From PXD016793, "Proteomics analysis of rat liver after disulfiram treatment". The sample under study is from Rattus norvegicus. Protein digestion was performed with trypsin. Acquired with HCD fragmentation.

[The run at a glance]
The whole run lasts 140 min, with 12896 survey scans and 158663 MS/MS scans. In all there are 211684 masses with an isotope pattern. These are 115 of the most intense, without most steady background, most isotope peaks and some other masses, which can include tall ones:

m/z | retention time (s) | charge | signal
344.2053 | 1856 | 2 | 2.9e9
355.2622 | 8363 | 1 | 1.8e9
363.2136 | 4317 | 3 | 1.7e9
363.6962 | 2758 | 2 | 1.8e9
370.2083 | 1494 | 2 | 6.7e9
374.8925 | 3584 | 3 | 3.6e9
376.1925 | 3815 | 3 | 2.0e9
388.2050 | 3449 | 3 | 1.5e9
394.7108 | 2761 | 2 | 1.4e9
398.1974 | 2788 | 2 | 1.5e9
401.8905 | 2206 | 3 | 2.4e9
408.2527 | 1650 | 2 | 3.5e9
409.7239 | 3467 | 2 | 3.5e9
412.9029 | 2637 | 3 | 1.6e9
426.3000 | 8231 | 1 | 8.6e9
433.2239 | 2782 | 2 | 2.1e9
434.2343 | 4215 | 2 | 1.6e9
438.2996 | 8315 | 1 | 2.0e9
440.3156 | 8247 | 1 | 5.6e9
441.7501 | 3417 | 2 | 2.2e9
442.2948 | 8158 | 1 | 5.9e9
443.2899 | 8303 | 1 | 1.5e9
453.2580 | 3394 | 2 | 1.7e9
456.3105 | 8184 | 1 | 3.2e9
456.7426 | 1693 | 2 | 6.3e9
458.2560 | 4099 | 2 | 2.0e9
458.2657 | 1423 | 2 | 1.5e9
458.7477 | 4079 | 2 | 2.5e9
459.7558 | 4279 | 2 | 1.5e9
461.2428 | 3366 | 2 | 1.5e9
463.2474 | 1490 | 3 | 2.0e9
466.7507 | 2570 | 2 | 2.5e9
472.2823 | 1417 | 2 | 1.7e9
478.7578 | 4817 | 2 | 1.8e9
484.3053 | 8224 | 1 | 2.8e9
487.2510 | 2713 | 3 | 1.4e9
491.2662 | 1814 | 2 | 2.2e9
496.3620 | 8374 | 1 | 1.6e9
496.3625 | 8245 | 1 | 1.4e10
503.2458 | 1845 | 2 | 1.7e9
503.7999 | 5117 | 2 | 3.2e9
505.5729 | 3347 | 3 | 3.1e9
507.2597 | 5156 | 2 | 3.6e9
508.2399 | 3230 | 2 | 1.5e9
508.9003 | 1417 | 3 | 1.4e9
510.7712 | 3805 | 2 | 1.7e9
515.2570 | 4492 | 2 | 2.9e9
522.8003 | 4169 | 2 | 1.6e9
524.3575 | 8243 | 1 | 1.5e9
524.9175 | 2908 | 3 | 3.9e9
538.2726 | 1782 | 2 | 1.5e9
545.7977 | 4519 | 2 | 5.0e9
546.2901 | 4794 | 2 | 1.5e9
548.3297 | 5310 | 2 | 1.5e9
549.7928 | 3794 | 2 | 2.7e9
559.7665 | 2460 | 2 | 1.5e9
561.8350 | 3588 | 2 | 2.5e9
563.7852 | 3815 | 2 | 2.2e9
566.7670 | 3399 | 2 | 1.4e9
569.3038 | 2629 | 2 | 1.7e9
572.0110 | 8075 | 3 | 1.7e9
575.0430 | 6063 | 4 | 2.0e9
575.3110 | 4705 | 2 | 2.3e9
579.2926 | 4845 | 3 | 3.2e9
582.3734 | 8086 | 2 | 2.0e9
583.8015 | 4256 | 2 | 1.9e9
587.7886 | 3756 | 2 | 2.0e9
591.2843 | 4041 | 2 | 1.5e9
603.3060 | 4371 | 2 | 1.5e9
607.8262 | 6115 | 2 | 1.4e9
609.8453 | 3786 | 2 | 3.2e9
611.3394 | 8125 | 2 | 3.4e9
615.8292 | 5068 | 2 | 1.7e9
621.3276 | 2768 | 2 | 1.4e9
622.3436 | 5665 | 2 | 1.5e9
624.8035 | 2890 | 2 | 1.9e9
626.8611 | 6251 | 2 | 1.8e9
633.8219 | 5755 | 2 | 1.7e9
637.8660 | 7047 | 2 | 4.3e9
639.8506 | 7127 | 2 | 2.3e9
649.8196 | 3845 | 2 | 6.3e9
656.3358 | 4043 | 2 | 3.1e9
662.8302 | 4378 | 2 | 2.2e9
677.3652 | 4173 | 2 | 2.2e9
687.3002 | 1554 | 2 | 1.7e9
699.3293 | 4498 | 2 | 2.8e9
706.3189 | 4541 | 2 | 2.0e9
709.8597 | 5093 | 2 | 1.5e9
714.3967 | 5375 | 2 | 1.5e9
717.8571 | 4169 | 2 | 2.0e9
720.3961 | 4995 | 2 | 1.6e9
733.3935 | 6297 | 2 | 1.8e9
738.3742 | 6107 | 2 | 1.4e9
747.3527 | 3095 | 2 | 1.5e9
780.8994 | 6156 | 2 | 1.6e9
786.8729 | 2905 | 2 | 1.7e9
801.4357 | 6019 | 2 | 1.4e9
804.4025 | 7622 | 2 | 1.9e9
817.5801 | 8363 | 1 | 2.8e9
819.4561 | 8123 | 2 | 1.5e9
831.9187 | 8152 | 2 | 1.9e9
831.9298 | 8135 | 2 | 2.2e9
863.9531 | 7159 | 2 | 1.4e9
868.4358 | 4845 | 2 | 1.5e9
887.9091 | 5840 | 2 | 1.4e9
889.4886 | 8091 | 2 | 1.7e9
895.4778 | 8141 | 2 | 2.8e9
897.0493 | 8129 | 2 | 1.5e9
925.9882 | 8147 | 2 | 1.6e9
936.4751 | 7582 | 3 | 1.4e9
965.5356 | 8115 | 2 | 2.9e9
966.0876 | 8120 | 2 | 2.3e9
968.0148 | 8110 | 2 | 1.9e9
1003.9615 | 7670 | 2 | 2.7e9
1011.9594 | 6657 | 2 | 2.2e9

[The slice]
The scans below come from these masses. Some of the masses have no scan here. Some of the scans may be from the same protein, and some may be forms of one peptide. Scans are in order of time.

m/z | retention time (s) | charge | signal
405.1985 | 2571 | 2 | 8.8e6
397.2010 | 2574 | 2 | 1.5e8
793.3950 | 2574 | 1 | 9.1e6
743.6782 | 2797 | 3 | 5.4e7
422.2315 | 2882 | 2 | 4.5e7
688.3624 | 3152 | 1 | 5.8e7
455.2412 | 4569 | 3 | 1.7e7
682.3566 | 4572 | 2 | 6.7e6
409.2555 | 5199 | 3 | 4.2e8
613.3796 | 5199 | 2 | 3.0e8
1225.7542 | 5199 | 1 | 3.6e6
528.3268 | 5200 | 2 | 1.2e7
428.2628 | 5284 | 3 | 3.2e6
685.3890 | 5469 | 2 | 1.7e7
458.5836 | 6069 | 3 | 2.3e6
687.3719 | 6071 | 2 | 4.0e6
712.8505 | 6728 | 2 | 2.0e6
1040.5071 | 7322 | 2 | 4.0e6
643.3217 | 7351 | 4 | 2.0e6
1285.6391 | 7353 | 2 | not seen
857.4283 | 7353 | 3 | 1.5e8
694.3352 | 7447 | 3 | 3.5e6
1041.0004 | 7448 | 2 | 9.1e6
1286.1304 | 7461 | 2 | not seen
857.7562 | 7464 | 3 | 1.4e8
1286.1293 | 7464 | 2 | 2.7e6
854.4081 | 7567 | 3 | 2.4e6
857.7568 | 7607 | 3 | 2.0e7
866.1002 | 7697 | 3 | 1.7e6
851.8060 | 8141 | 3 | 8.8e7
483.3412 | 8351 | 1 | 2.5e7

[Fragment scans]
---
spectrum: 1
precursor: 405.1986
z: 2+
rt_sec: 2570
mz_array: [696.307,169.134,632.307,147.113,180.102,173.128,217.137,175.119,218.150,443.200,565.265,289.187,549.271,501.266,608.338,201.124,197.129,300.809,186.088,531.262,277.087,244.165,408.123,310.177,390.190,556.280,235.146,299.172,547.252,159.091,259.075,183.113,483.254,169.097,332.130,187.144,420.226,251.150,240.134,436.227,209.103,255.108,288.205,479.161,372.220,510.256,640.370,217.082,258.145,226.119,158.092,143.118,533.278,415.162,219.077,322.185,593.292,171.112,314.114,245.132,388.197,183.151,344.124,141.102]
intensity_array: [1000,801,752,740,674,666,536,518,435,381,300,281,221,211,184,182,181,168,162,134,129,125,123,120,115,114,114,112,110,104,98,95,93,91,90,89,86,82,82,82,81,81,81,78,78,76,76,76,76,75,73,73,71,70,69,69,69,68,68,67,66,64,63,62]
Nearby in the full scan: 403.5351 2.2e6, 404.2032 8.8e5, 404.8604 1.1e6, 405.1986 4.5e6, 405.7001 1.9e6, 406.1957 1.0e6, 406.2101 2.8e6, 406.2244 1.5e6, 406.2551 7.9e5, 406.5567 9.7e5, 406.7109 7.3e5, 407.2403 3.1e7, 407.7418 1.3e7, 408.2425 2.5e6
Match: IMEM[Oxidation]AAK
How sure: 90%
Next best: IM[Oxidation]EMAAK (prob. 5%)
The doubt is over which residue is modified.
Peak labels, assuming the first: y6 696.307; y6-CH4SO 632.307; y1 147.113; a2 217.137; y2 218.150; y5 565.265; y3 289.187; y5-CH4SO 501.266; y2-NH3 201.124; y5-H2O 547.252; y4 436.227; internal-MEM[Oxidation]A 479.161; b2 245.132

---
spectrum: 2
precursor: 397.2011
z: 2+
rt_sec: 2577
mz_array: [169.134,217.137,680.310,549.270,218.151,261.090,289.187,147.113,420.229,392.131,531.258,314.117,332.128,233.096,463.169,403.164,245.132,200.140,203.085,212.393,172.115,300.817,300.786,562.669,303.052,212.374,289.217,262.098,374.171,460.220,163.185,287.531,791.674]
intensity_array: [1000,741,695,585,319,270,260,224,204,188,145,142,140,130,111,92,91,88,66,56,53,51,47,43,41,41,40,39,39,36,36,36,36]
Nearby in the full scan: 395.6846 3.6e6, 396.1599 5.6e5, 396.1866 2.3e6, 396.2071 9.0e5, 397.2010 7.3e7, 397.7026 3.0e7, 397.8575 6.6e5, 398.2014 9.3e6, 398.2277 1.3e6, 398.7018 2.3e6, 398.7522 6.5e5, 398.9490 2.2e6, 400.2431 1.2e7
Compared with scan 1, the neutral mass is about 16.00 Da lighter. Shared peaks include that scan's b2, y1, y2 and y3. Moved by the same mass: scan 1's y4 to 420.229, y5 to 549.270, y6 to 680.310.
Match: IMEMAAK
How sure: 99%
Peak labels: a2 217.137; y6 680.310; y5 549.270; y2 218.151; internal-ME 261.090; y3 289.187; y1 147.113; y4 420.229; internal-MEM 392.131; y5-H2O 531.258; internal-EMA-H2O 314.117; internal-EMA 332.128; internal-ME-CO 233.096; internal-MEMA 463.169; internal-EMAA 403.164; b2 245.132; y2-H2O 200.140; internal-MA 203.085; b3 374.171

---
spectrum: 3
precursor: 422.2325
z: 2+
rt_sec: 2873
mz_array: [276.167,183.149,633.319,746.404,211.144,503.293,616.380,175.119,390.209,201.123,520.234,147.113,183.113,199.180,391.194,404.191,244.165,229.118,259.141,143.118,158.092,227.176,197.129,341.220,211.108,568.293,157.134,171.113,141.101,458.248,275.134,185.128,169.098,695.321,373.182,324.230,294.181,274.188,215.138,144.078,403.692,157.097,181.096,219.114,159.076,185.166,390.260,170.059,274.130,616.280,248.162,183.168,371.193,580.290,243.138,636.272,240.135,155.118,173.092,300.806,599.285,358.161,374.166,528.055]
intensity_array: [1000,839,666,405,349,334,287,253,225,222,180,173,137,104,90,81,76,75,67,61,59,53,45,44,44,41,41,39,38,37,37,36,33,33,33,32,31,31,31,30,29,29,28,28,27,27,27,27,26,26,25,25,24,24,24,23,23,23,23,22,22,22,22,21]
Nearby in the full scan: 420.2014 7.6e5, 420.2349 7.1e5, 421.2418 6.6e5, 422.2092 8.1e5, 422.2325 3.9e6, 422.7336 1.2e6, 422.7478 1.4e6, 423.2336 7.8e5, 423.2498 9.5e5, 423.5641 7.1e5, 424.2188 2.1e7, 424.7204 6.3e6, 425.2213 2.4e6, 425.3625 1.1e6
Match: PLLEDTR
How sure: 99%
Peak labels: y2 276.167; a2 183.149; y5 633.319; y6 746.404; b2 211.144; y1 175.119; y4 520.234; internal-LL-CO 199.180; y3 391.194; y2-NH3 259.141; y1-NH3 158.092; internal-LL 227.176; b5 568.293; y3-H2O 373.182; b3 324.230; internal-LED 358.161; y3-NH3 374.166

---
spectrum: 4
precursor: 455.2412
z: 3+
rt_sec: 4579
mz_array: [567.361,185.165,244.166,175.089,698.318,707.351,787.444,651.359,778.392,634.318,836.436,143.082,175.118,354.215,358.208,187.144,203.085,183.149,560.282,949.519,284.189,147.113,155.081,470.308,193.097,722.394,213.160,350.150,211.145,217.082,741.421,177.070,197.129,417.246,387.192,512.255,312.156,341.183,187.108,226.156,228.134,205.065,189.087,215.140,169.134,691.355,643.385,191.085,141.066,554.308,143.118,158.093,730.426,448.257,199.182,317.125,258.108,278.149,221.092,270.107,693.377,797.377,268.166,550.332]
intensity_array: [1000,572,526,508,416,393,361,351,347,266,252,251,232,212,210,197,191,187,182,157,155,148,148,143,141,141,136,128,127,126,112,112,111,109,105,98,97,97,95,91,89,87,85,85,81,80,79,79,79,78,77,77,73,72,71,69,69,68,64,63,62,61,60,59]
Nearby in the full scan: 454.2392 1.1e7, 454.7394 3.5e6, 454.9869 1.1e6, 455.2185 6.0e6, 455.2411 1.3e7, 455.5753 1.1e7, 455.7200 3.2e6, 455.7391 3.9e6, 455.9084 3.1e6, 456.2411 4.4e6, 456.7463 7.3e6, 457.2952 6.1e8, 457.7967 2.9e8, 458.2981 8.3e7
Match: M[Oxidation]GPLINAPHLER
How sure: 90%
Peak labels: y5 651.359; y7 836.436; y1 175.118; y8 949.519; y6 722.394; a2 177.070; y3 417.246; b2 205.065; b2-CH4SO 141.066; y4 554.308; y1-NH3 158.093

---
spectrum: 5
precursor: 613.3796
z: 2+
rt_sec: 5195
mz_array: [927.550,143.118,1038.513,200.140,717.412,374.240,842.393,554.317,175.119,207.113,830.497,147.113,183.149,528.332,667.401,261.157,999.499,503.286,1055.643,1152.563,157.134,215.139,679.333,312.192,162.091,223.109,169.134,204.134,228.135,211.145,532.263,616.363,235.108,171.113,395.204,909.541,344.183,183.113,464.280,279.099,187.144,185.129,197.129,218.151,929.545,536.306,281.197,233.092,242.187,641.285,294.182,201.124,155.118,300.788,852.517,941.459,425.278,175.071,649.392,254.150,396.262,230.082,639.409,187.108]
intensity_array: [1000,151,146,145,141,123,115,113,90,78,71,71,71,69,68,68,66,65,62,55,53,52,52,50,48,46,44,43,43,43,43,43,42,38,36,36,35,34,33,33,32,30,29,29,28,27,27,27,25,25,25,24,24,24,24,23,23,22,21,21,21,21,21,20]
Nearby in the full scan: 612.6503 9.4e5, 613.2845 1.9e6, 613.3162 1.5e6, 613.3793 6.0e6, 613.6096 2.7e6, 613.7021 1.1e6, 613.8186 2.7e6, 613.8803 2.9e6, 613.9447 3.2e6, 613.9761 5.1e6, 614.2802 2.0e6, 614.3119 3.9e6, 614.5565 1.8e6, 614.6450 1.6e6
Match: GIKPITLELGGK
How sure: 99%
Peak labels: y9 927.550; a2 143.118; y7 717.412; y4 374.240; internal-PITLE 554.317; y8 830.497; y1 147.113; internal-PI-CO 183.149; y10++ 528.332; internal-PITLEL 667.401; y3 261.157; y5 503.286; y10 1055.643; internal-IT 215.139; internal-PIT 312.192; y2 204.134; internal-LGG 228.135; internal-PI 211.145; y6 616.363; b2 171.113; y9-H2O 909.541; internal-TLE 344.183; y9++ 464.280; internal-IT-CO 187.144; internal-IT-H2O 197.129; b3-H2O 281.197; internal-IK 242.187; internal-PIT-H2O 294.182; b8 852.517; internal-PITL 425.278; b4 396.262; y2-NH3 187.108
Another precursor seems to contribute: FSYDSSNPVYFHGYR (3+, m/z 613.61): y1 175.119; b2 235.108; y3 395.204; y4 532.263; y5 679.333; y6 842.393; y7 941.459; y8 1038.513; y9 1152.563

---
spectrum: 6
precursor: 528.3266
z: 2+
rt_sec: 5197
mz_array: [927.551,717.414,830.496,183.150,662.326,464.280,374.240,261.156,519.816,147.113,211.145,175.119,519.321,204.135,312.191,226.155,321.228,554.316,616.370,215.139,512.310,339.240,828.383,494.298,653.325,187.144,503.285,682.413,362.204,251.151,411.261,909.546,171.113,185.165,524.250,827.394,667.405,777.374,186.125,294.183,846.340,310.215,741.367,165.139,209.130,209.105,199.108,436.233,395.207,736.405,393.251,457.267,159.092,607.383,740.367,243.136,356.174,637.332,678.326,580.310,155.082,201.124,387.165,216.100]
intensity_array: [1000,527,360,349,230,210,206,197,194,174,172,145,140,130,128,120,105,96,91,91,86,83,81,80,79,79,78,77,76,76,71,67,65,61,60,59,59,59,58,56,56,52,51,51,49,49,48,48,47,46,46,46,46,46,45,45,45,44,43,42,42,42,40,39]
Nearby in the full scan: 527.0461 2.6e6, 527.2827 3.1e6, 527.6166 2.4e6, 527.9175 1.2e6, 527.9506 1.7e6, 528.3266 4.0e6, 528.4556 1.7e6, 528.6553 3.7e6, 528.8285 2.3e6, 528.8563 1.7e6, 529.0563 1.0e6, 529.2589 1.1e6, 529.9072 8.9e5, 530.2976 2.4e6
Compared with scan 5, the neutral mass is about 170.11 Da lighter. The two peak together, so the shorter may have broken off the longer in the ion source. Recurring here: that scan's y3, y4, y5, y6, y7, y8, y9 and y9++. Shifted by that mass: that scan's b4 to 226.155 (b2 here), b8 to 682.413 (b6 here).
Match: KPITLELGGK
How sure: 99%
Peak labels: y9 927.551; y7 717.414; y8 830.496; internal-PI-CO 183.150; y9++ 464.280; y4 374.240; y3 261.156; prec-NH3++ 519.816; y1 147.113; internal-PI 211.145; prec-H2O++ 519.321; y2 204.135; internal-PIT 312.191; b2 226.155; b3-H2O 321.228; internal-PITLE 554.316; y6 616.370; internal-IT 215.139; b3 339.240; internal-IT-CO 187.144; y5 503.285; b6 682.413; b9 909.546; internal-LG 171.113; internal-PITLEL 667.405; y2-H2O 186.125; internal-PIT-H2O 294.183; b2-NH3 209.130; internal-ITLE 457.267; internal-LE 243.136

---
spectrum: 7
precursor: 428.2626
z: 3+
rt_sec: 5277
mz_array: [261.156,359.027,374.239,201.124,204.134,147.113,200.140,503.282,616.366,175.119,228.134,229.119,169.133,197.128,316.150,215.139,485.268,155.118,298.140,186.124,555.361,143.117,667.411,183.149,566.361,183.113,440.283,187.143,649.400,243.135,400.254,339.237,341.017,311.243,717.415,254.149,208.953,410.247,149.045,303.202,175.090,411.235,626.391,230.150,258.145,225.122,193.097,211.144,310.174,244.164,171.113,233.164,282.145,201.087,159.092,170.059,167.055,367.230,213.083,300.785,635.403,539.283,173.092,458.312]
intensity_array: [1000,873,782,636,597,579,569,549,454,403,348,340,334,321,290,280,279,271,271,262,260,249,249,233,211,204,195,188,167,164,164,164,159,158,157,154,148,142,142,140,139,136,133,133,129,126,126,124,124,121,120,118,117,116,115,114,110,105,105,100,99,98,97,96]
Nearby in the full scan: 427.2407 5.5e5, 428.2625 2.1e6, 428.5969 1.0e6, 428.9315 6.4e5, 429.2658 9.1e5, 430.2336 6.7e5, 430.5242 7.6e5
Match: GIK[Carbamidomethyl]PITLELGGK
How sure: 40%
Next best: [Carbamidomethyl]-GIKPITLELGGK (prob. 30%)
The doubt is over which residue is modified.
Peak labels, assuming the first: y3 261.156; y4 374.239; y2 204.134; y1 147.113; y5 503.282; y6 616.366; internal-LGG 228.134; y5-H2O 485.268; y2-H2O 186.124; a2 143.117; b6 667.411; b5 566.361; b6-H2O 649.400; y7 717.415; b2 171.113

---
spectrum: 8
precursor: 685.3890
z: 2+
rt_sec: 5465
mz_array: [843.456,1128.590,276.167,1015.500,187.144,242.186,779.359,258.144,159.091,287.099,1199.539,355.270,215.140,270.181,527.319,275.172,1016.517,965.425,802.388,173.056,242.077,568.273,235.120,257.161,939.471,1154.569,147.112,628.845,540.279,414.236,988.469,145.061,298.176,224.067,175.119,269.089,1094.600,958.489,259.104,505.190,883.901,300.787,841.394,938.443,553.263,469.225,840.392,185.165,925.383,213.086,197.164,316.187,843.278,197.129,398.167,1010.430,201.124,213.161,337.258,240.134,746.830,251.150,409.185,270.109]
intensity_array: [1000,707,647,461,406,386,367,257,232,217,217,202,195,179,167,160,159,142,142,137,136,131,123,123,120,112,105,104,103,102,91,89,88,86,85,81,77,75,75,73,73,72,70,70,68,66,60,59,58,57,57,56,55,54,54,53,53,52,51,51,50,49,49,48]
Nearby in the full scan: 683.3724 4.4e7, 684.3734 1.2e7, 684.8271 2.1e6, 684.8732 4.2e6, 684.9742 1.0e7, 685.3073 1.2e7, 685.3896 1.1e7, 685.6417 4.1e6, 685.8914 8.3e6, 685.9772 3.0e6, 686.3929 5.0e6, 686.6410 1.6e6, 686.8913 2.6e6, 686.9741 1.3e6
Relative to scan 3, this peptide measures about 526.31 Da heavier. The peaks in common include scan 3's y1 and y2. Shifted by that mass: scan 3's b5 to 1094.600 (b10 here).
Match: IKIGDPLLEDTR
How sure: 99%
Peak labels: y7 843.456; y10 1128.590; y2 276.167; y9 1015.500; b2 242.186; b3 355.270; b5 527.319; internal-GD 173.056; y11++ 628.845; internal-KIGD 414.236; internal-GD-CO 145.061; y1 175.119; b10 1094.600; y8 958.489; internal-DP 213.086; b3-H2O 337.258; internal-GDP 270.109

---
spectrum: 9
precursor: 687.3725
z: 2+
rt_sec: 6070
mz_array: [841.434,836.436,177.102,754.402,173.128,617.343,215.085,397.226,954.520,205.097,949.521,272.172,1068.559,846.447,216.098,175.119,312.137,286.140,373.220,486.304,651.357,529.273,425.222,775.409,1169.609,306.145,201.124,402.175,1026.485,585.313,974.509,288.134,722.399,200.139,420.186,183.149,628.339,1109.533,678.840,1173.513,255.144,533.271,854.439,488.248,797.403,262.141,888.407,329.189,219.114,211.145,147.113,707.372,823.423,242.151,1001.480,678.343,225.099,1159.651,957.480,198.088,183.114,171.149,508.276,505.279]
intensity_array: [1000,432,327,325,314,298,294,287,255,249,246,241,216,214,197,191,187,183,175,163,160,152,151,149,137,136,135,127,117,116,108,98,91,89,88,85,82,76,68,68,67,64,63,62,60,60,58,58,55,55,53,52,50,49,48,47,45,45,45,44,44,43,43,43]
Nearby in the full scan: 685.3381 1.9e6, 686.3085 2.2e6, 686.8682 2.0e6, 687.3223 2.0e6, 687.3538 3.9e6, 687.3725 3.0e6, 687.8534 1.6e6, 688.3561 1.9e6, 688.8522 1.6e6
Compared with scan 4, the neutral mass is about 10.03 Da heavier. The peaks in common include that scan's y1, y5, y6, y7 and y8.
Match: [Delta:H(2)C(2)]-MGPLINAPHLER
How sure: 85%
Peak labels: y7 836.436; b2 215.085; a4 397.226; y8 949.521; y1 175.119; b3 312.137; y5 651.357; b4 425.222; y6 722.399; y10 1159.651

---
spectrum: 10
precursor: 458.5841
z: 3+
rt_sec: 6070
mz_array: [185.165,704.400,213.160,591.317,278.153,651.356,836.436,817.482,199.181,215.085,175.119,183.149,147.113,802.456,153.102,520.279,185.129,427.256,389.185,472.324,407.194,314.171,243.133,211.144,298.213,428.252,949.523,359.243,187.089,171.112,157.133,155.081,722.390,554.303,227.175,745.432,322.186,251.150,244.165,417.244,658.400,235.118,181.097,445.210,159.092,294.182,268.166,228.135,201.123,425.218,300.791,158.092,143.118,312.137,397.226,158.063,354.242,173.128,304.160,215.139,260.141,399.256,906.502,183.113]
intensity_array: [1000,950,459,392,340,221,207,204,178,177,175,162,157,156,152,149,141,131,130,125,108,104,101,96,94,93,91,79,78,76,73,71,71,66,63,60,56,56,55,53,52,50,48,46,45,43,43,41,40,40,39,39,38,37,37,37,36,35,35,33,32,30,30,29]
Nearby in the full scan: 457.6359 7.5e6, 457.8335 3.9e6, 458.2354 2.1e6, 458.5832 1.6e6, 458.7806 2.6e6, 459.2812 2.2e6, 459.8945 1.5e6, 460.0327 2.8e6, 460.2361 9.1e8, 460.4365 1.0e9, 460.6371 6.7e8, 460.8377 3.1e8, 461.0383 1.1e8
Same neutral mass as scan 9, in a different charge state and at about the same time. The peaks in common include scan 9's b2, b3, b4, y1, y5, y6, y7 and y8.
Match: [Delta:H(2)C(2)]-MGPLINAPHLER
How sure: 85%
Peak labels: b11-H2O++ 591.317; y5 651.356; y7 836.436; b2 215.085; y1 175.119; y8 949.523; a2 187.089; y6 722.390; y4 554.303; y3 417.244; internal-GPL 268.166; b4 425.218; y1-NH3 158.092; b3 312.137; a4 397.226; b1 158.063; y2 304.160

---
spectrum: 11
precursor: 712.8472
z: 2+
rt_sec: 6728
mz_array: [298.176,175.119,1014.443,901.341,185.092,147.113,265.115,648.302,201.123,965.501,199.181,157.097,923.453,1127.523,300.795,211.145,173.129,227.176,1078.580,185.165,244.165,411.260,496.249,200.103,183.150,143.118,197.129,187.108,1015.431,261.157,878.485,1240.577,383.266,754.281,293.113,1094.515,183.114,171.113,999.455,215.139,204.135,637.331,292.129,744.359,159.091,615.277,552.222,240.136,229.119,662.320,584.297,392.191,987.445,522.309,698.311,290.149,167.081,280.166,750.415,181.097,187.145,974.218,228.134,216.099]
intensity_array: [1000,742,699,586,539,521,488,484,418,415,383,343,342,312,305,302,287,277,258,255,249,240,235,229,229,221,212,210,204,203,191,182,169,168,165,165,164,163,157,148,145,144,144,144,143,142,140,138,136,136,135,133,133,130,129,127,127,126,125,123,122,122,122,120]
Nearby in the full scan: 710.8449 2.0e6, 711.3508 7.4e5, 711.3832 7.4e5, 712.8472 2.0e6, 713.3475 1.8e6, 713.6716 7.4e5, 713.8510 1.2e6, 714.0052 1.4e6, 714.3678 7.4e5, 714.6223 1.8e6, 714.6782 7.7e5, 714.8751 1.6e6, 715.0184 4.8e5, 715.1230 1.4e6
Match: SPLIIFSDC[Carbamidomethyl]NMK
How sure: 99%
Peak labels: b3 298.176; y8 1014.443; y7 901.341; b2 185.092; y1 147.113; a2 157.097; y9 1127.523; b4 411.260; a4 383.266; y6 754.281; y4 552.222; y3 392.191; b2-H2O 167.081; b3-H2O 280.166

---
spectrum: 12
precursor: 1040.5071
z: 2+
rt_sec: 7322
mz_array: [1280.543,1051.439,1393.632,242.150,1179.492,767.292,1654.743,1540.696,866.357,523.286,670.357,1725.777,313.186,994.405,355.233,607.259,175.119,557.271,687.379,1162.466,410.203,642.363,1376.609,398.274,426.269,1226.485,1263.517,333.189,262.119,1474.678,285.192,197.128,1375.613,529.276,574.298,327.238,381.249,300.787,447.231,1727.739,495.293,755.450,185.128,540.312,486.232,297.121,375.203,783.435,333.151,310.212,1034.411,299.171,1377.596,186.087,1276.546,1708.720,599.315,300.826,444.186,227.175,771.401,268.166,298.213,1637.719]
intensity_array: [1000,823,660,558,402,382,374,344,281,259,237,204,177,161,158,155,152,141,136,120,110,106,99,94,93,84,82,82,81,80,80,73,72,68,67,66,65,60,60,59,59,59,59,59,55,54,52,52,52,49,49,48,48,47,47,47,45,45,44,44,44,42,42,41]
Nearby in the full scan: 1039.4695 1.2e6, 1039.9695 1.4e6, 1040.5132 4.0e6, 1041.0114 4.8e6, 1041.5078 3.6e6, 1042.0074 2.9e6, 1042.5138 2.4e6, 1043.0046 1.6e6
Match: GALLANFLTQGQVC[Carbamidomethyl]C[Carbamidomethyl]NGTR
How sure: 99%
Peak labels: y11 1280.543; y9 1051.439; y12 1393.632; b3 242.150; y10 1179.492; y6 767.292; y14 1654.743; y13 1540.696; y7 866.357; b6-NH3 523.286; b7-NH3 670.357; y15 1725.777; y8 994.405; b4 355.233; y5 607.259; y1 175.119; b7 687.379; y10-NH3 1162.466; y12-NH3 1376.609; a5 398.274; b5 426.269; y11-NH3 1263.517; y3 333.189; internal-NF 262.119; y12-H2O 1375.613; a4 327.238; y4 447.231; internal-AL 185.128; b6 540.312; internal-NFL 375.203; b8-NH3 783.435; y9-NH3 1034.411; internal-LAN 299.171; internal-AN 186.087; internal-LL 227.175; internal-ALL 298.213; y14-NH3 1637.719

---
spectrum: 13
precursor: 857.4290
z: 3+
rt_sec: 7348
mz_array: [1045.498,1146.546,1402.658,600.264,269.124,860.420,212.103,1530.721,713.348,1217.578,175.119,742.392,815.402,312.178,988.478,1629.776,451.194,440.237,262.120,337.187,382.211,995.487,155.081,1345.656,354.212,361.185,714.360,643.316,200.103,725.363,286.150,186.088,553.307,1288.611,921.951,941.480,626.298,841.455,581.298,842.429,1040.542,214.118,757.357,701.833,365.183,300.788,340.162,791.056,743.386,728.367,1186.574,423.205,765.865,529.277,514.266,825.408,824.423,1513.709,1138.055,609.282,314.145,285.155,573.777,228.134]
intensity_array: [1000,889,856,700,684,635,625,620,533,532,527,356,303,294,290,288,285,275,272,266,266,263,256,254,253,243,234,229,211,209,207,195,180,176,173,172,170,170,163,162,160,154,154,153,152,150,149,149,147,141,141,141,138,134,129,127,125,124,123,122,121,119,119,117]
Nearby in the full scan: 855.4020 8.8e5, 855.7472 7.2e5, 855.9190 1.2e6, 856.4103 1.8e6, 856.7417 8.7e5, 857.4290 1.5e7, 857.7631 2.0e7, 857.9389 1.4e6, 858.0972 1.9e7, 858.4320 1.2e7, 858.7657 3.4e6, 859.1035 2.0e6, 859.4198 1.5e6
Match: AGAPNGLFNVVQGGAATGQFLC[Carbamidomethyl]QHR
How sure: 99%
Peak labels: y8 1045.498; y9 1146.546; y13 1402.658; y4 600.264; internal-PNG 269.124; y6 860.420; internal-PN 212.103; y14 1530.721; y5 713.348; y10 1217.578; y1 175.119; y15++ 815.402; y2 312.178; y7 988.478; y15 1629.776; b6-NH3 451.194; y3 440.237; internal-FN 262.120; internal-PNGL 382.211; y18++ 995.487; y12 1345.656; internal-FNV 361.185; internal-PNGLFN 643.316; b3 200.103; internal-QG 186.088; a7 553.307; y11 1288.611; y17++ 921.951; b10 941.480; b7 581.298; b9 842.429; b11 1040.542; internal-NV 214.118; y14-NH3++ 757.357; y13++ 701.833; internal-GAPN 340.162; y22+++ 791.056; b8 728.367; y3-NH3 423.205; y14++ 765.865; internal-PNGLF 529.277; y14-NH3 1513.709; internal-QGGA 314.145; internal-NGL 285.155; y9++ 573.777; internal-VQ 228.134

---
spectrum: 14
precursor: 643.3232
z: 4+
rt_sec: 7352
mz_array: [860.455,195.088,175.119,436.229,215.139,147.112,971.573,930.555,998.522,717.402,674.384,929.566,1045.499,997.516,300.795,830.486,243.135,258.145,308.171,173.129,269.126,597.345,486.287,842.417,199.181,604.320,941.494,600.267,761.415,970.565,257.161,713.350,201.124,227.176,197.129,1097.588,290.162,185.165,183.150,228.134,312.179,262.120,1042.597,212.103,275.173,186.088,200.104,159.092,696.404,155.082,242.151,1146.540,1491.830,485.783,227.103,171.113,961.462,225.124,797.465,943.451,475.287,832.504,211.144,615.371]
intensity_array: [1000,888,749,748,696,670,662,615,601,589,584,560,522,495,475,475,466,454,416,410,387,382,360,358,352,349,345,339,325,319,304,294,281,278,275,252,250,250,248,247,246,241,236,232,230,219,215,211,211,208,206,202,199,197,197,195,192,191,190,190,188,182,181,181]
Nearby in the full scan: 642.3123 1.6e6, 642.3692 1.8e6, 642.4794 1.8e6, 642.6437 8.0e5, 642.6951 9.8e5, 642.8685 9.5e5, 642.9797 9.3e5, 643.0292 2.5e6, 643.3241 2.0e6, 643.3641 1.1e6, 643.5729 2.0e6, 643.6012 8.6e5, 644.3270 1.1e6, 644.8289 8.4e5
Same neutral mass as scan 13, at another charge and at about the same time. Shared peaks include scan 13's b9, b10, y1, y2, y4, y5, y8 and y9.
Match: AGAPNGLFNVVQGGAATGQFLC[Carbamidomethyl]QHR
How sure: 90%
Peak labels: y1 175.119; y8 1045.499; b9 842.417; b10 941.494; y4 600.267; y5 713.350; y2 312.179; b3 200.104; y9 1146.540
Another precursor seems to contribute: HGLQPALLVHWAQSLQK (3+, m/z 642.70): y1 147.112; b2 195.088; y2 275.173; b3 308.171; b4 436.229; y4 475.287; b6 604.320; y6 674.384; b7 717.402; b8 830.486; y8 997.516

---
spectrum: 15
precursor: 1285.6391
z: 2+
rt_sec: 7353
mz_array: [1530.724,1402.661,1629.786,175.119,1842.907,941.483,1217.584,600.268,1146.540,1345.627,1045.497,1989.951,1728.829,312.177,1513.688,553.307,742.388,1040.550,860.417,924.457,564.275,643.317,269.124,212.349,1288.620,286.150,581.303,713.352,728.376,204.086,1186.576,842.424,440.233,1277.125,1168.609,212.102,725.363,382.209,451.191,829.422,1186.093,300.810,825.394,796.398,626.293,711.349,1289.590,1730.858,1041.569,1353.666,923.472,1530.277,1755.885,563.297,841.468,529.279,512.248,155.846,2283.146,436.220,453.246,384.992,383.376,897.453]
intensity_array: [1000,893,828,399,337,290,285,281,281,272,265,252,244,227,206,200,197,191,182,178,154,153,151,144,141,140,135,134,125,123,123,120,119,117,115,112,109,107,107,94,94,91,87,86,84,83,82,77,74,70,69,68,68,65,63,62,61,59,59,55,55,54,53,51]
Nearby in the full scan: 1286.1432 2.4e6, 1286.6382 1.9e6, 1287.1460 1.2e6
The same neutral mass as scan 14, in a different charge state and at about the same time. The peaks in common include that scan's b9, b10, y1, y2, y4, y5, y8 and y9.
Match: AGAPNGLFNVVQGGAATGQFLC[Carbamidomethyl]QHR
How sure: 99%
Peak labels: y14 1530.724; y13 1402.661; y15 1629.786; y1 175.119; y17 1842.907; b10 941.483; y10 1217.584; y4 600.268; y9 1146.540; y12 1345.627; y8 1045.497; y18 1989.951; y16 1728.829; y2 312.177; y14-NH3 1513.688; a7 553.307; b11 1040.550; y6 860.417; b10-NH3 924.457; b7-NH3 564.275; internal-PNGLFN 643.317; internal-PNG 269.124; y11 1288.620; b7 581.303; y5 713.352; b8 728.376; b9 842.424; y3 440.233; prec-NH3++ 1277.125; b12 1168.609; internal-PN 212.102; internal-PNGL 382.209; b6-NH3 451.191; y22++ 1186.093; b9-NH3 825.394; b8-NH3 711.349; b15 1353.666; b10-H2O 923.472; b7-H2O 563.297; internal-PNGLF 529.279

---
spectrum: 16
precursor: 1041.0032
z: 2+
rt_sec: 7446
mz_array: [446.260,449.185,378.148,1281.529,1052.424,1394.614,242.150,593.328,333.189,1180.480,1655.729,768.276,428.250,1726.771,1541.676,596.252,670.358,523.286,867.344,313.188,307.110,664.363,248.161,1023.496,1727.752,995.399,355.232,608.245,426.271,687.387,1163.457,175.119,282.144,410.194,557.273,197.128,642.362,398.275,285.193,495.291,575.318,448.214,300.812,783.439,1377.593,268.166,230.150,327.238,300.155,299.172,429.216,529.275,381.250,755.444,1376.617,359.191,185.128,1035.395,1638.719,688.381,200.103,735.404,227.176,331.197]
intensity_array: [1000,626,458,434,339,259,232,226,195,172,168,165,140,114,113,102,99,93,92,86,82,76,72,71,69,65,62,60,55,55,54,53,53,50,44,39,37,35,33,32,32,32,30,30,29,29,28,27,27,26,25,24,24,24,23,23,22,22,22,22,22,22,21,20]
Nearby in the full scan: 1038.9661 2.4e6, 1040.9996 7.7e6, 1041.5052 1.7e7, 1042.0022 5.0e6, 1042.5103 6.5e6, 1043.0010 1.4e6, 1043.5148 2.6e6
Relative to scan 12, the neutral mass is about 0.99 Da heavier. Recurring here: scan 12's b3, b4, b5, b7, y1 and y3. Moved by the same mass: scan 12's y4 to 448.214, y5 to 608.245, y6 to 768.276, y7 to 867.344, y8 to 995.399.
Match: GALLANFLTQGQVC[Carbamidomethyl]C[Carbamidomethyl]N[Deamidated]GTR
How sure: 99%
Peak labels: y11 1281.529; y9 1052.424; y12 1394.614; b3 242.150; y3 333.189; y10 1180.480; y14 1655.729; y6 768.276; y15 1726.771; y13 1541.676; b7-NH3 670.358; b6-NH3 523.286; y7 867.344; y8 995.399; b4 355.232; y5 608.245; b5 426.271; b7 687.387; y10-NH3 1163.457; y1 175.119; a5 398.275; y4 448.214; b8-NH3 783.439; y12-NH3 1377.593; a4 327.238; internal-LAN 299.172; internal-AL 185.128; y9-NH3 1035.395; internal-LL 227.176

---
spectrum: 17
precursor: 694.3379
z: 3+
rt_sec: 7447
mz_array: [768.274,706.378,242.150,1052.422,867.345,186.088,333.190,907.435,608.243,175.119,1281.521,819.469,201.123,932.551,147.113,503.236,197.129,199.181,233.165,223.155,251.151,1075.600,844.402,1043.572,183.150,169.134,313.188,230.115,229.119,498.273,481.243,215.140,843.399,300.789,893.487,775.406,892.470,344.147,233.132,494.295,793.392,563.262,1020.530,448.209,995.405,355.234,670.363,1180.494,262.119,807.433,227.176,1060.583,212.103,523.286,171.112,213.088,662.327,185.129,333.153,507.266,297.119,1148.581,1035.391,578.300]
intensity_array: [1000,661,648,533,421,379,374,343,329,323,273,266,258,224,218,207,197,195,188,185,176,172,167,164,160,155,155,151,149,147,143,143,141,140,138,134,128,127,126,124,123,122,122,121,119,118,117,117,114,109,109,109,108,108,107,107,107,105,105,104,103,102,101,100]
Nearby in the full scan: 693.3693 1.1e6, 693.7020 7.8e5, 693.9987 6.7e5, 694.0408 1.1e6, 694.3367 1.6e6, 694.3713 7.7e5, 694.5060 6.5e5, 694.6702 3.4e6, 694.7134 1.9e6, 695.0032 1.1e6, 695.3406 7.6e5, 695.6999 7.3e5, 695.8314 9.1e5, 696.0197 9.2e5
Same neutral mass as scan 16, at another charge and at about the same time. Shared peaks include scan 16's y4, y5, y6, y7, y8, y9, y10 and y11.
Match: GALLANFLTQGQVC[Carbamidomethyl]C[Carbamidomethyl]N[Deamidated]GTR
How sure: 99%
Peak labels: y6 768.274; b3 242.150; y9 1052.422; y7 867.345; y3 333.190; y5 608.243; y1 175.119; y11 1281.521; y4 448.209; y8 995.405; b4 355.234; b7-NH3 670.363; y10 1180.494; b6-NH3 523.286; internal-ANF 333.153; y9-NH3 1035.391

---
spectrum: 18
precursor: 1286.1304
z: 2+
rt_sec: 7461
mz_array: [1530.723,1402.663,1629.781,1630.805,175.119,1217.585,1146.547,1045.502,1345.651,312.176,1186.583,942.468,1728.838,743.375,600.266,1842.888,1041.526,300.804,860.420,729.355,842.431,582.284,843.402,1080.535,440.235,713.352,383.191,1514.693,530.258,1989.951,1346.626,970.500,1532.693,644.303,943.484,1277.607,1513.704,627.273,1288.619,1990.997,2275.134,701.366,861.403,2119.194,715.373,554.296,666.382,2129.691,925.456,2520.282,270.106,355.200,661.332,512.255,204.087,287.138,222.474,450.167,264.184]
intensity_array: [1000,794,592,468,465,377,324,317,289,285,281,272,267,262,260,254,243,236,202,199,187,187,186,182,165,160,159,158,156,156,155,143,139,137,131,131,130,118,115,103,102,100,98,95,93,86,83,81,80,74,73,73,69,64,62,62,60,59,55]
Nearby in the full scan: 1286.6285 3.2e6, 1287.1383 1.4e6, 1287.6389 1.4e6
Against scan 13, this peptide measures about 0.98 Da heavier. Recurring here: that scan's y8, y9, y10, y11, y12, y13, y14 and y15. Moved by the same mass: scan 13's b7 to 582.284, b8 to 729.355, b9 to 843.402, b10 to 942.468, b11 to 1041.526.
Match: AGAPN[Deamidated]GLFNVVQGGAATGQFLC[Carbamidomethyl]QHR
How sure: 98%
Peak labels: y14 1530.723; y13 1402.663; y15 1629.781; y1 175.119; y10 1217.585; y9 1146.547; y8 1045.502; y12 1345.651; y2 312.176; y22++ 1186.583; b10 942.468; y16 1728.838; y4 600.266; y17 1842.888; b11 1041.526; y6 860.420; b8 729.355; b7 582.284; b9 843.402; y20++ 1080.535; y3 440.235; y5 713.352; internal-PN[Deamidated]GL 383.191; internal-PN[Deamidated]GLF 530.258; y18 1989.951; internal-PN[Deamidated]GLFN 644.303; prec-NH3++ 1277.607; y14-NH3 1513.704; y11 1288.619; y21 2275.134; a7 554.296; internal-PN[Deamidated]G 270.106

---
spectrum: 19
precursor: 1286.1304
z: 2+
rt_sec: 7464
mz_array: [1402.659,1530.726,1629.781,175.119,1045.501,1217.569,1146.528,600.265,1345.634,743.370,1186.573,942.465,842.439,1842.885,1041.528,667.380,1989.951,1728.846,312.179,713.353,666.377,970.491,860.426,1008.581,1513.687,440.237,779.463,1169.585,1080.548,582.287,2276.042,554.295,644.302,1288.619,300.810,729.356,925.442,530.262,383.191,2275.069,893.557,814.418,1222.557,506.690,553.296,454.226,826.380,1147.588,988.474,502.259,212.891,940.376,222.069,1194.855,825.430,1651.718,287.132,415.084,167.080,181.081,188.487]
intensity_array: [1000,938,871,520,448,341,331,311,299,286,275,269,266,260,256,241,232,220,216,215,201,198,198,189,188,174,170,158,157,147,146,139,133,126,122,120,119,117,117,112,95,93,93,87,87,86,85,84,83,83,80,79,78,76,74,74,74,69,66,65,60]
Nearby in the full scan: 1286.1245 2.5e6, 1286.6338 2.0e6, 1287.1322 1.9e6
The same precursor as scan 18 and at about the same time. The peaks in common include that scan's y13, y14, y15, y16, y17, y18, y20++ and y22++.
Match: AGAPN[Deamidated]GLFNVVQGGAATGQFLC[Carbamidomethyl]QHR
How sure: 95%
Peak labels: y13 1402.659; y14 1530.726; y15 1629.781; y1 175.119; y8 1045.501; y10 1217.569; y9 1146.528; y4 600.265; y12 1345.634; y22++ 1186.573; b10 942.465; y17 1842.885; b11 1041.528; y18 1989.951; y16 1728.846; y2 312.179; y5 713.353; y6 860.426; y14-NH3 1513.687; y3 440.237; b12 1169.585; y20++ 1080.548; b7 582.287; a7 554.295; internal-PN[Deamidated]GLFN 644.302; y11 1288.619; b8 729.356; b10-NH3 925.442; internal-PN[Deamidated]GLF 530.262; internal-PN[Deamidated]GL 383.191; y21 2275.069; b9-NH3 826.380; y7 988.474; internal-TGQ 287.132

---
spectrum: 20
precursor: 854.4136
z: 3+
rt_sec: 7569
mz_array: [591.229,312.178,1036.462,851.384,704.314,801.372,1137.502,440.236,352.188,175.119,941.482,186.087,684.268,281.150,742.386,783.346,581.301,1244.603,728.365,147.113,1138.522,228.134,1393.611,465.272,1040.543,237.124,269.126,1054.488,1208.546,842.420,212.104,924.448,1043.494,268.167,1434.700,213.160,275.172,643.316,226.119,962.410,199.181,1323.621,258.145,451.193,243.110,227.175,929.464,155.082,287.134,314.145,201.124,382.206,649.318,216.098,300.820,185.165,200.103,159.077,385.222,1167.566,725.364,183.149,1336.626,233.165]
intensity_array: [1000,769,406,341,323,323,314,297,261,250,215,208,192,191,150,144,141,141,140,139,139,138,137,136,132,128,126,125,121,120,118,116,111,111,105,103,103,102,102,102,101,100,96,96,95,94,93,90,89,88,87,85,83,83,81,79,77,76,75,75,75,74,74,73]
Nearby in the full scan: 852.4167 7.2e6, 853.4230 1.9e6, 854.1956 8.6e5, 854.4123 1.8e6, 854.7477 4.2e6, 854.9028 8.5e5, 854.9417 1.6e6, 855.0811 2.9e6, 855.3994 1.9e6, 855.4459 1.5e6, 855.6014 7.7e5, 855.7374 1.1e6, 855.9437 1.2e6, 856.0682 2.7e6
Relative to scan 15, the neutral mass is about 9.04 Da lighter. The peaks in common include that scan's b7, b8, b9, b10, b11, y1, y2 and y3. Shifted by that mass: scan 15's y4 to 591.229, y5 to 704.314, y6 to 851.384, y8 to 1036.462, y9 to 1137.502.
Match: AGAPNGLFNVVQGGAATGQFLC[Trioxidation]QHR
How sure: 90%
Peak labels: y4 591.229; y2 312.178; y8 1036.462; y6 851.384; y5 704.314; y9 1137.502; y3 440.236; y1 175.119; b10 941.482; internal-QG 186.087; b7 581.301; b8 728.365; internal-VQ 228.134; y13 1393.611; b11 1040.543; internal-PNG 269.126; y10 1208.546; b9 842.420; internal-PN 212.104; b10-NH3 924.448; internal-PNGLFN 643.316; internal-GAP 226.119; y7-NH3 962.410; b6-NH3 451.193; internal-QGG 243.110; internal-TGQ 287.134; internal-QGGA 314.145; internal-PNGL 382.206; b3 200.103; internal-TG 159.077; y12 1336.626

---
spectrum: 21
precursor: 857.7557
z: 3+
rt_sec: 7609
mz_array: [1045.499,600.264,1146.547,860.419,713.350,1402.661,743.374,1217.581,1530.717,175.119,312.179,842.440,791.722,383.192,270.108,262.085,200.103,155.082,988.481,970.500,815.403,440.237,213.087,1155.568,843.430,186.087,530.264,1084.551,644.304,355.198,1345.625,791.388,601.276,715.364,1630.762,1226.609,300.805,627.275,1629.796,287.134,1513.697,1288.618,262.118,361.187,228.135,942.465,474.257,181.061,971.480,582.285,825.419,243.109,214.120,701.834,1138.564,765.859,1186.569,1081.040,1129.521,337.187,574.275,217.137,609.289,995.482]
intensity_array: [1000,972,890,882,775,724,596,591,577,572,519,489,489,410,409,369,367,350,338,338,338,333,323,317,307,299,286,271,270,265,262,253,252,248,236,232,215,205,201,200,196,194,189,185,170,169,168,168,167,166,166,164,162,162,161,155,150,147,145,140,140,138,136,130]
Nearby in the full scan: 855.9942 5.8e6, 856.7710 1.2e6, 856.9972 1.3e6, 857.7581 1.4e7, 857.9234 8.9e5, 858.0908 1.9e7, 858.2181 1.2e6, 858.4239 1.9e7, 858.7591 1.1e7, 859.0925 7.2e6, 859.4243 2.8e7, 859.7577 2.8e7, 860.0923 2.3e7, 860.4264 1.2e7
Same neutral mass as scan 18, in a different charge state, but 2 min later. The peaks in common include scan 18's y9, y10, y11, y12, y13, y14, y15 and y22++.
Match: AGAPN[Deamidated]GLFNVVQGGAATGQFLC[Carbamidomethyl]QHR
How sure: 85%
Peak labels: y8 1045.499; y4 600.264; y9 1146.547; y6 860.419; y5 713.350; y13 1402.661; y10 1217.581; y14 1530.717; y1 175.119; y2 312.179; y22+++ isotope 791.722; internal-PN[Deamidated]GL 383.192; internal-PN[Deamidated]G 270.108; b3 200.103; y7 988.481; y15++ 815.403; y3 440.237; internal-PN[Deamidated] 213.087; internal-QG 186.087; internal-PN[Deamidated]GLF 530.264; internal-PN[Deamidated]GLFN 644.304; y12 1345.625; y22+++ 791.388; b13 1226.609; y15 1629.796; internal-TGQ 287.134; y14-NH3 1513.697; y11 1288.618; internal-FN 262.118; internal-FNV 361.187; internal-VQ 228.135; b10 942.465; b7 582.285; internal-QGG 243.109; internal-NV 214.120; y13++ 701.834; y14++ 765.859; y22++ 1186.569; y9-NH3 1129.521; y10++ 609.289; y18++ 995.482

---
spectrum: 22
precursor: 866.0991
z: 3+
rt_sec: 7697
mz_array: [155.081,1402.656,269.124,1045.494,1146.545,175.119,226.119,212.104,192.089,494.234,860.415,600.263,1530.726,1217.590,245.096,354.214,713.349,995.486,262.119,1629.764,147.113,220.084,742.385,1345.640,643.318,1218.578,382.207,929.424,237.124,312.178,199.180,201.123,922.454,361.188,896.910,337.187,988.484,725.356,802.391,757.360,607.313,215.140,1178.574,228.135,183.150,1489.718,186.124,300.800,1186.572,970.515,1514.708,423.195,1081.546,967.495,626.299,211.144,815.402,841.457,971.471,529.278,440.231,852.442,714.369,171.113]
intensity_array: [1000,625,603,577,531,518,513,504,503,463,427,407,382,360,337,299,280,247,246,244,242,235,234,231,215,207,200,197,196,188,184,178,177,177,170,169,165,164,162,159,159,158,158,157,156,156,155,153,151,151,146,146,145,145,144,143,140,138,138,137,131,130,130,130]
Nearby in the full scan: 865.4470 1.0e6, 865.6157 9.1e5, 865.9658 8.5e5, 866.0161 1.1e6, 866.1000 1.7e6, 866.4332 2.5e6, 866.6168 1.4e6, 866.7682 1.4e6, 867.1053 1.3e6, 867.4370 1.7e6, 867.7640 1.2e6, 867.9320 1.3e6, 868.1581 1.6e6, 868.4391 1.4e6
Compared with scan 13, the neutral mass is about 26.01 Da heavier. Recurring here: scan 13's y9, y10, y12, y13, y14, y15, y15++ and y18++. Moved by the same mass: scan 13's b3 to 226.119, b7 to 607.313, b10 to 967.495.
Match: [Delta:H(2)C(2)]-AGAPNGLFNVVQGGAATGQFLC[Carbamidomethyl]QHR
How sure: 90%
Peak labels: b2 155.081; y13 1402.656; internal-PNG 269.124; y8 1045.494; y9 1146.545; y1 175.119; b3 226.119; internal-PN 212.104; b6 494.234; y6 860.415; y4 600.263; y14 1530.726; y10 1217.590; y5 713.349; y18++ 995.486; internal-FN 262.119; y15 1629.764; y12 1345.640; internal-PNGLFN 643.318; internal-PNGL 382.207; y2 312.178; internal-FNV 361.188; y7 988.484; y14-NH3++ 757.360; b7 607.313; internal-VQ 228.135; b10 967.495; y15++ 815.402; y7-NH3 971.471; internal-PNGLF 529.278; y3 440.231; internal-GL 171.113

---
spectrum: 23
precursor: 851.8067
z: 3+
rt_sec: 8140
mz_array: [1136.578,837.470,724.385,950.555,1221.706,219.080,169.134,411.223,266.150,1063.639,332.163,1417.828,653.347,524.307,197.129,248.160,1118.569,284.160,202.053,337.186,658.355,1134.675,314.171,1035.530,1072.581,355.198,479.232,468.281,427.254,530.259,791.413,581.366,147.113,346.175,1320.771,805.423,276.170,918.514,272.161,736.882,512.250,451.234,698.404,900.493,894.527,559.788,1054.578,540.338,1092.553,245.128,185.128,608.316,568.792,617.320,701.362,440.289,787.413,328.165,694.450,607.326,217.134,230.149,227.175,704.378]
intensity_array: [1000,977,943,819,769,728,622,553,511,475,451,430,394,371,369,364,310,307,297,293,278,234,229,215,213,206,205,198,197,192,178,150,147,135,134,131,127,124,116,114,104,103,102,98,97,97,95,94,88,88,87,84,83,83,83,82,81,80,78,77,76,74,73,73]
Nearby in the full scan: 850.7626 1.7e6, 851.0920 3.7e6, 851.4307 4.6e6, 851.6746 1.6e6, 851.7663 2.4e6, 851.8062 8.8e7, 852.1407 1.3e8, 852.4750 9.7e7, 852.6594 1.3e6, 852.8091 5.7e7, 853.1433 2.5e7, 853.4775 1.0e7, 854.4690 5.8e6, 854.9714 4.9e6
Match: AM[Oxidation]IFKPSPFTPVSALLLAEIYTK
How sure: 99%
Peak labels: b10 1136.578; y7 837.470; y6 724.385; y8 950.555; y11 1221.706; b2 219.080; internal-PV-CO 169.134; y3 411.223; internal-PVS-H2O 266.150; y9 1063.639; b3 332.163; y13 1417.828; y5 653.347; y4 524.307; internal-PV 197.129; y2 248.160; b10-H2O 1118.569; internal-PVS 284.160; y10 1134.675; internal-LAE 314.171; b9 1035.530; b10-CH4SO 1072.581; internal-PVSA 355.198; b4 479.232; internal-PVSAL 468.281; internal-LLAE 427.254; internal-PSPFT 530.259; b7 791.413; internal-PVSALL 581.366; y1 147.113; internal-PFT 346.175; y12 1320.771; internal-FK 276.170; internal-SAL 272.161; b14-H2O++ 736.882; a4 451.234; b10-H2O++ 559.788; internal-PF 245.128; internal-AL 185.128; b11-H2O++ 608.316; b10++ 568.792; b11++ 617.320; b13-H2O++ 701.362; internal-PFT-H2O 328.165; b5 607.326; internal-PF-CO 217.134; y2-H2O 230.149; internal-LL 227.175; b6 704.378

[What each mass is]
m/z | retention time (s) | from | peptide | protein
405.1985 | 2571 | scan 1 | IMEM[Oxidation]AAK (site uncertain) | Aldh9a1
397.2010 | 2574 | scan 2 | IMEMAAK | Aldh9a1
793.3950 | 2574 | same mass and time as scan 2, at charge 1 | IMEMAAK | Aldh9a1
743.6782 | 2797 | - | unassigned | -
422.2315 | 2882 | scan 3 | PLLEDTR | Aldh9a1
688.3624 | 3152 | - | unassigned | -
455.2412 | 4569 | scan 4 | M[Oxidation]GPLINAPHLER | Aldh9a1
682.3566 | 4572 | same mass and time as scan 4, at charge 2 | M[Oxidation]GPLINAPHLER | Aldh9a1
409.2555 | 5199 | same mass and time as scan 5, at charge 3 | GIKPITLELGGK | Aldh9a1
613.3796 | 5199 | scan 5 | GIKPITLELGGK | Aldh9a1
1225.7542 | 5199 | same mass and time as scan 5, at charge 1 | GIKPITLELGGK | Aldh9a1
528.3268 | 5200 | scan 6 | KPITLELGGK | Aldh9a1
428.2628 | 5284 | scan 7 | GIK[Carbamidomethyl]PITLELGGK (only a guess) | Aldh9a1, if the peptide is right
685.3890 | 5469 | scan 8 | IKIGDPLLEDTR | Aldh9a1
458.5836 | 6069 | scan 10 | [Delta:H(2)C(2)]-MGPLINAPHLER | Aldh9a1
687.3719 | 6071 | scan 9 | [Delta:H(2)C(2)]-MGPLINAPHLER | Aldh9a1
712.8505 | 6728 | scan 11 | SPLIIFSDC[Carbamidomethyl]NMK | Aldh9a1
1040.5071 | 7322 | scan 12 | GALLANFLTQGQVC[Carbamidomethyl]C[Carbamidomethyl]NGTR | Aldh9a1
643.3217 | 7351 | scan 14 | AGAPNGLFNVVQGGAATGQFLC[Carbamidomethyl]QHR | Aldh9a1
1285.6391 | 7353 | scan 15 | AGAPNGLFNVVQGGAATGQFLC[Carbamidomethyl]QHR | Aldh9a1
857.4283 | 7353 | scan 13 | AGAPNGLFNVVQGGAATGQFLC[Carbamidomethyl]QHR | Aldh9a1
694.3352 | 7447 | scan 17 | GALLANFLTQGQVC[Carbamidomethyl]C[Carbamidomethyl]N[Deamidated]GTR | Aldh9a1
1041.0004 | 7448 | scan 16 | GALLANFLTQGQVC[Carbamidomethyl]C[Carbamidomethyl]N[Deamidated]GTR | Aldh9a1
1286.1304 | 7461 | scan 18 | AGAPN[Deamidated]GLFNVVQGGAATGQFLC[Carbamidomethyl]QHR | Aldh9a1
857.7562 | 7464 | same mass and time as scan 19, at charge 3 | AGAPN[Deamidated]GLFNVVQGGAATGQFLC[Carbamidomethyl]QHR | Aldh9a1
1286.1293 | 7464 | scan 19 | AGAPN[Deamidated]GLFNVVQGGAATGQFLC[Carbamidomethyl]QHR | Aldh9a1
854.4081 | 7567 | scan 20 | AGAPNGLFNVVQGGAATGQFLC[Trioxidation]QHR | Aldh9a1
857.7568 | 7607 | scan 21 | AGAPN[Deamidated]GLFNVVQGGAATGQFLC[Carbamidomethyl]QHR | Aldh9a1
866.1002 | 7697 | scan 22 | [Delta:H(2)C(2)]-AGAPNGLFNVVQGGAATGQFLC[Carbamidomethyl]QHR | Aldh9a1
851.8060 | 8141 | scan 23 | AM[Oxidation]IFKPSPFTPVSALLLAEIYTK | Aldh9a1
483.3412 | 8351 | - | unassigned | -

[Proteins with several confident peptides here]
- Scans 1, 2, 3, 4, 5, 6, 8, 9, 10, 11, 12, 13, 14, 15, 16, 17, 18, 19, 20, 21, 22 and 23: 10 peptides of 4-trimethylaminobutyraldehyde dehydrogenase (Aldh9a1, Q9JLJ3). These scans cover residues 176-223, 240-270, 275-293 and 315-338 of its 494 residues. Scan 7 may belong here too.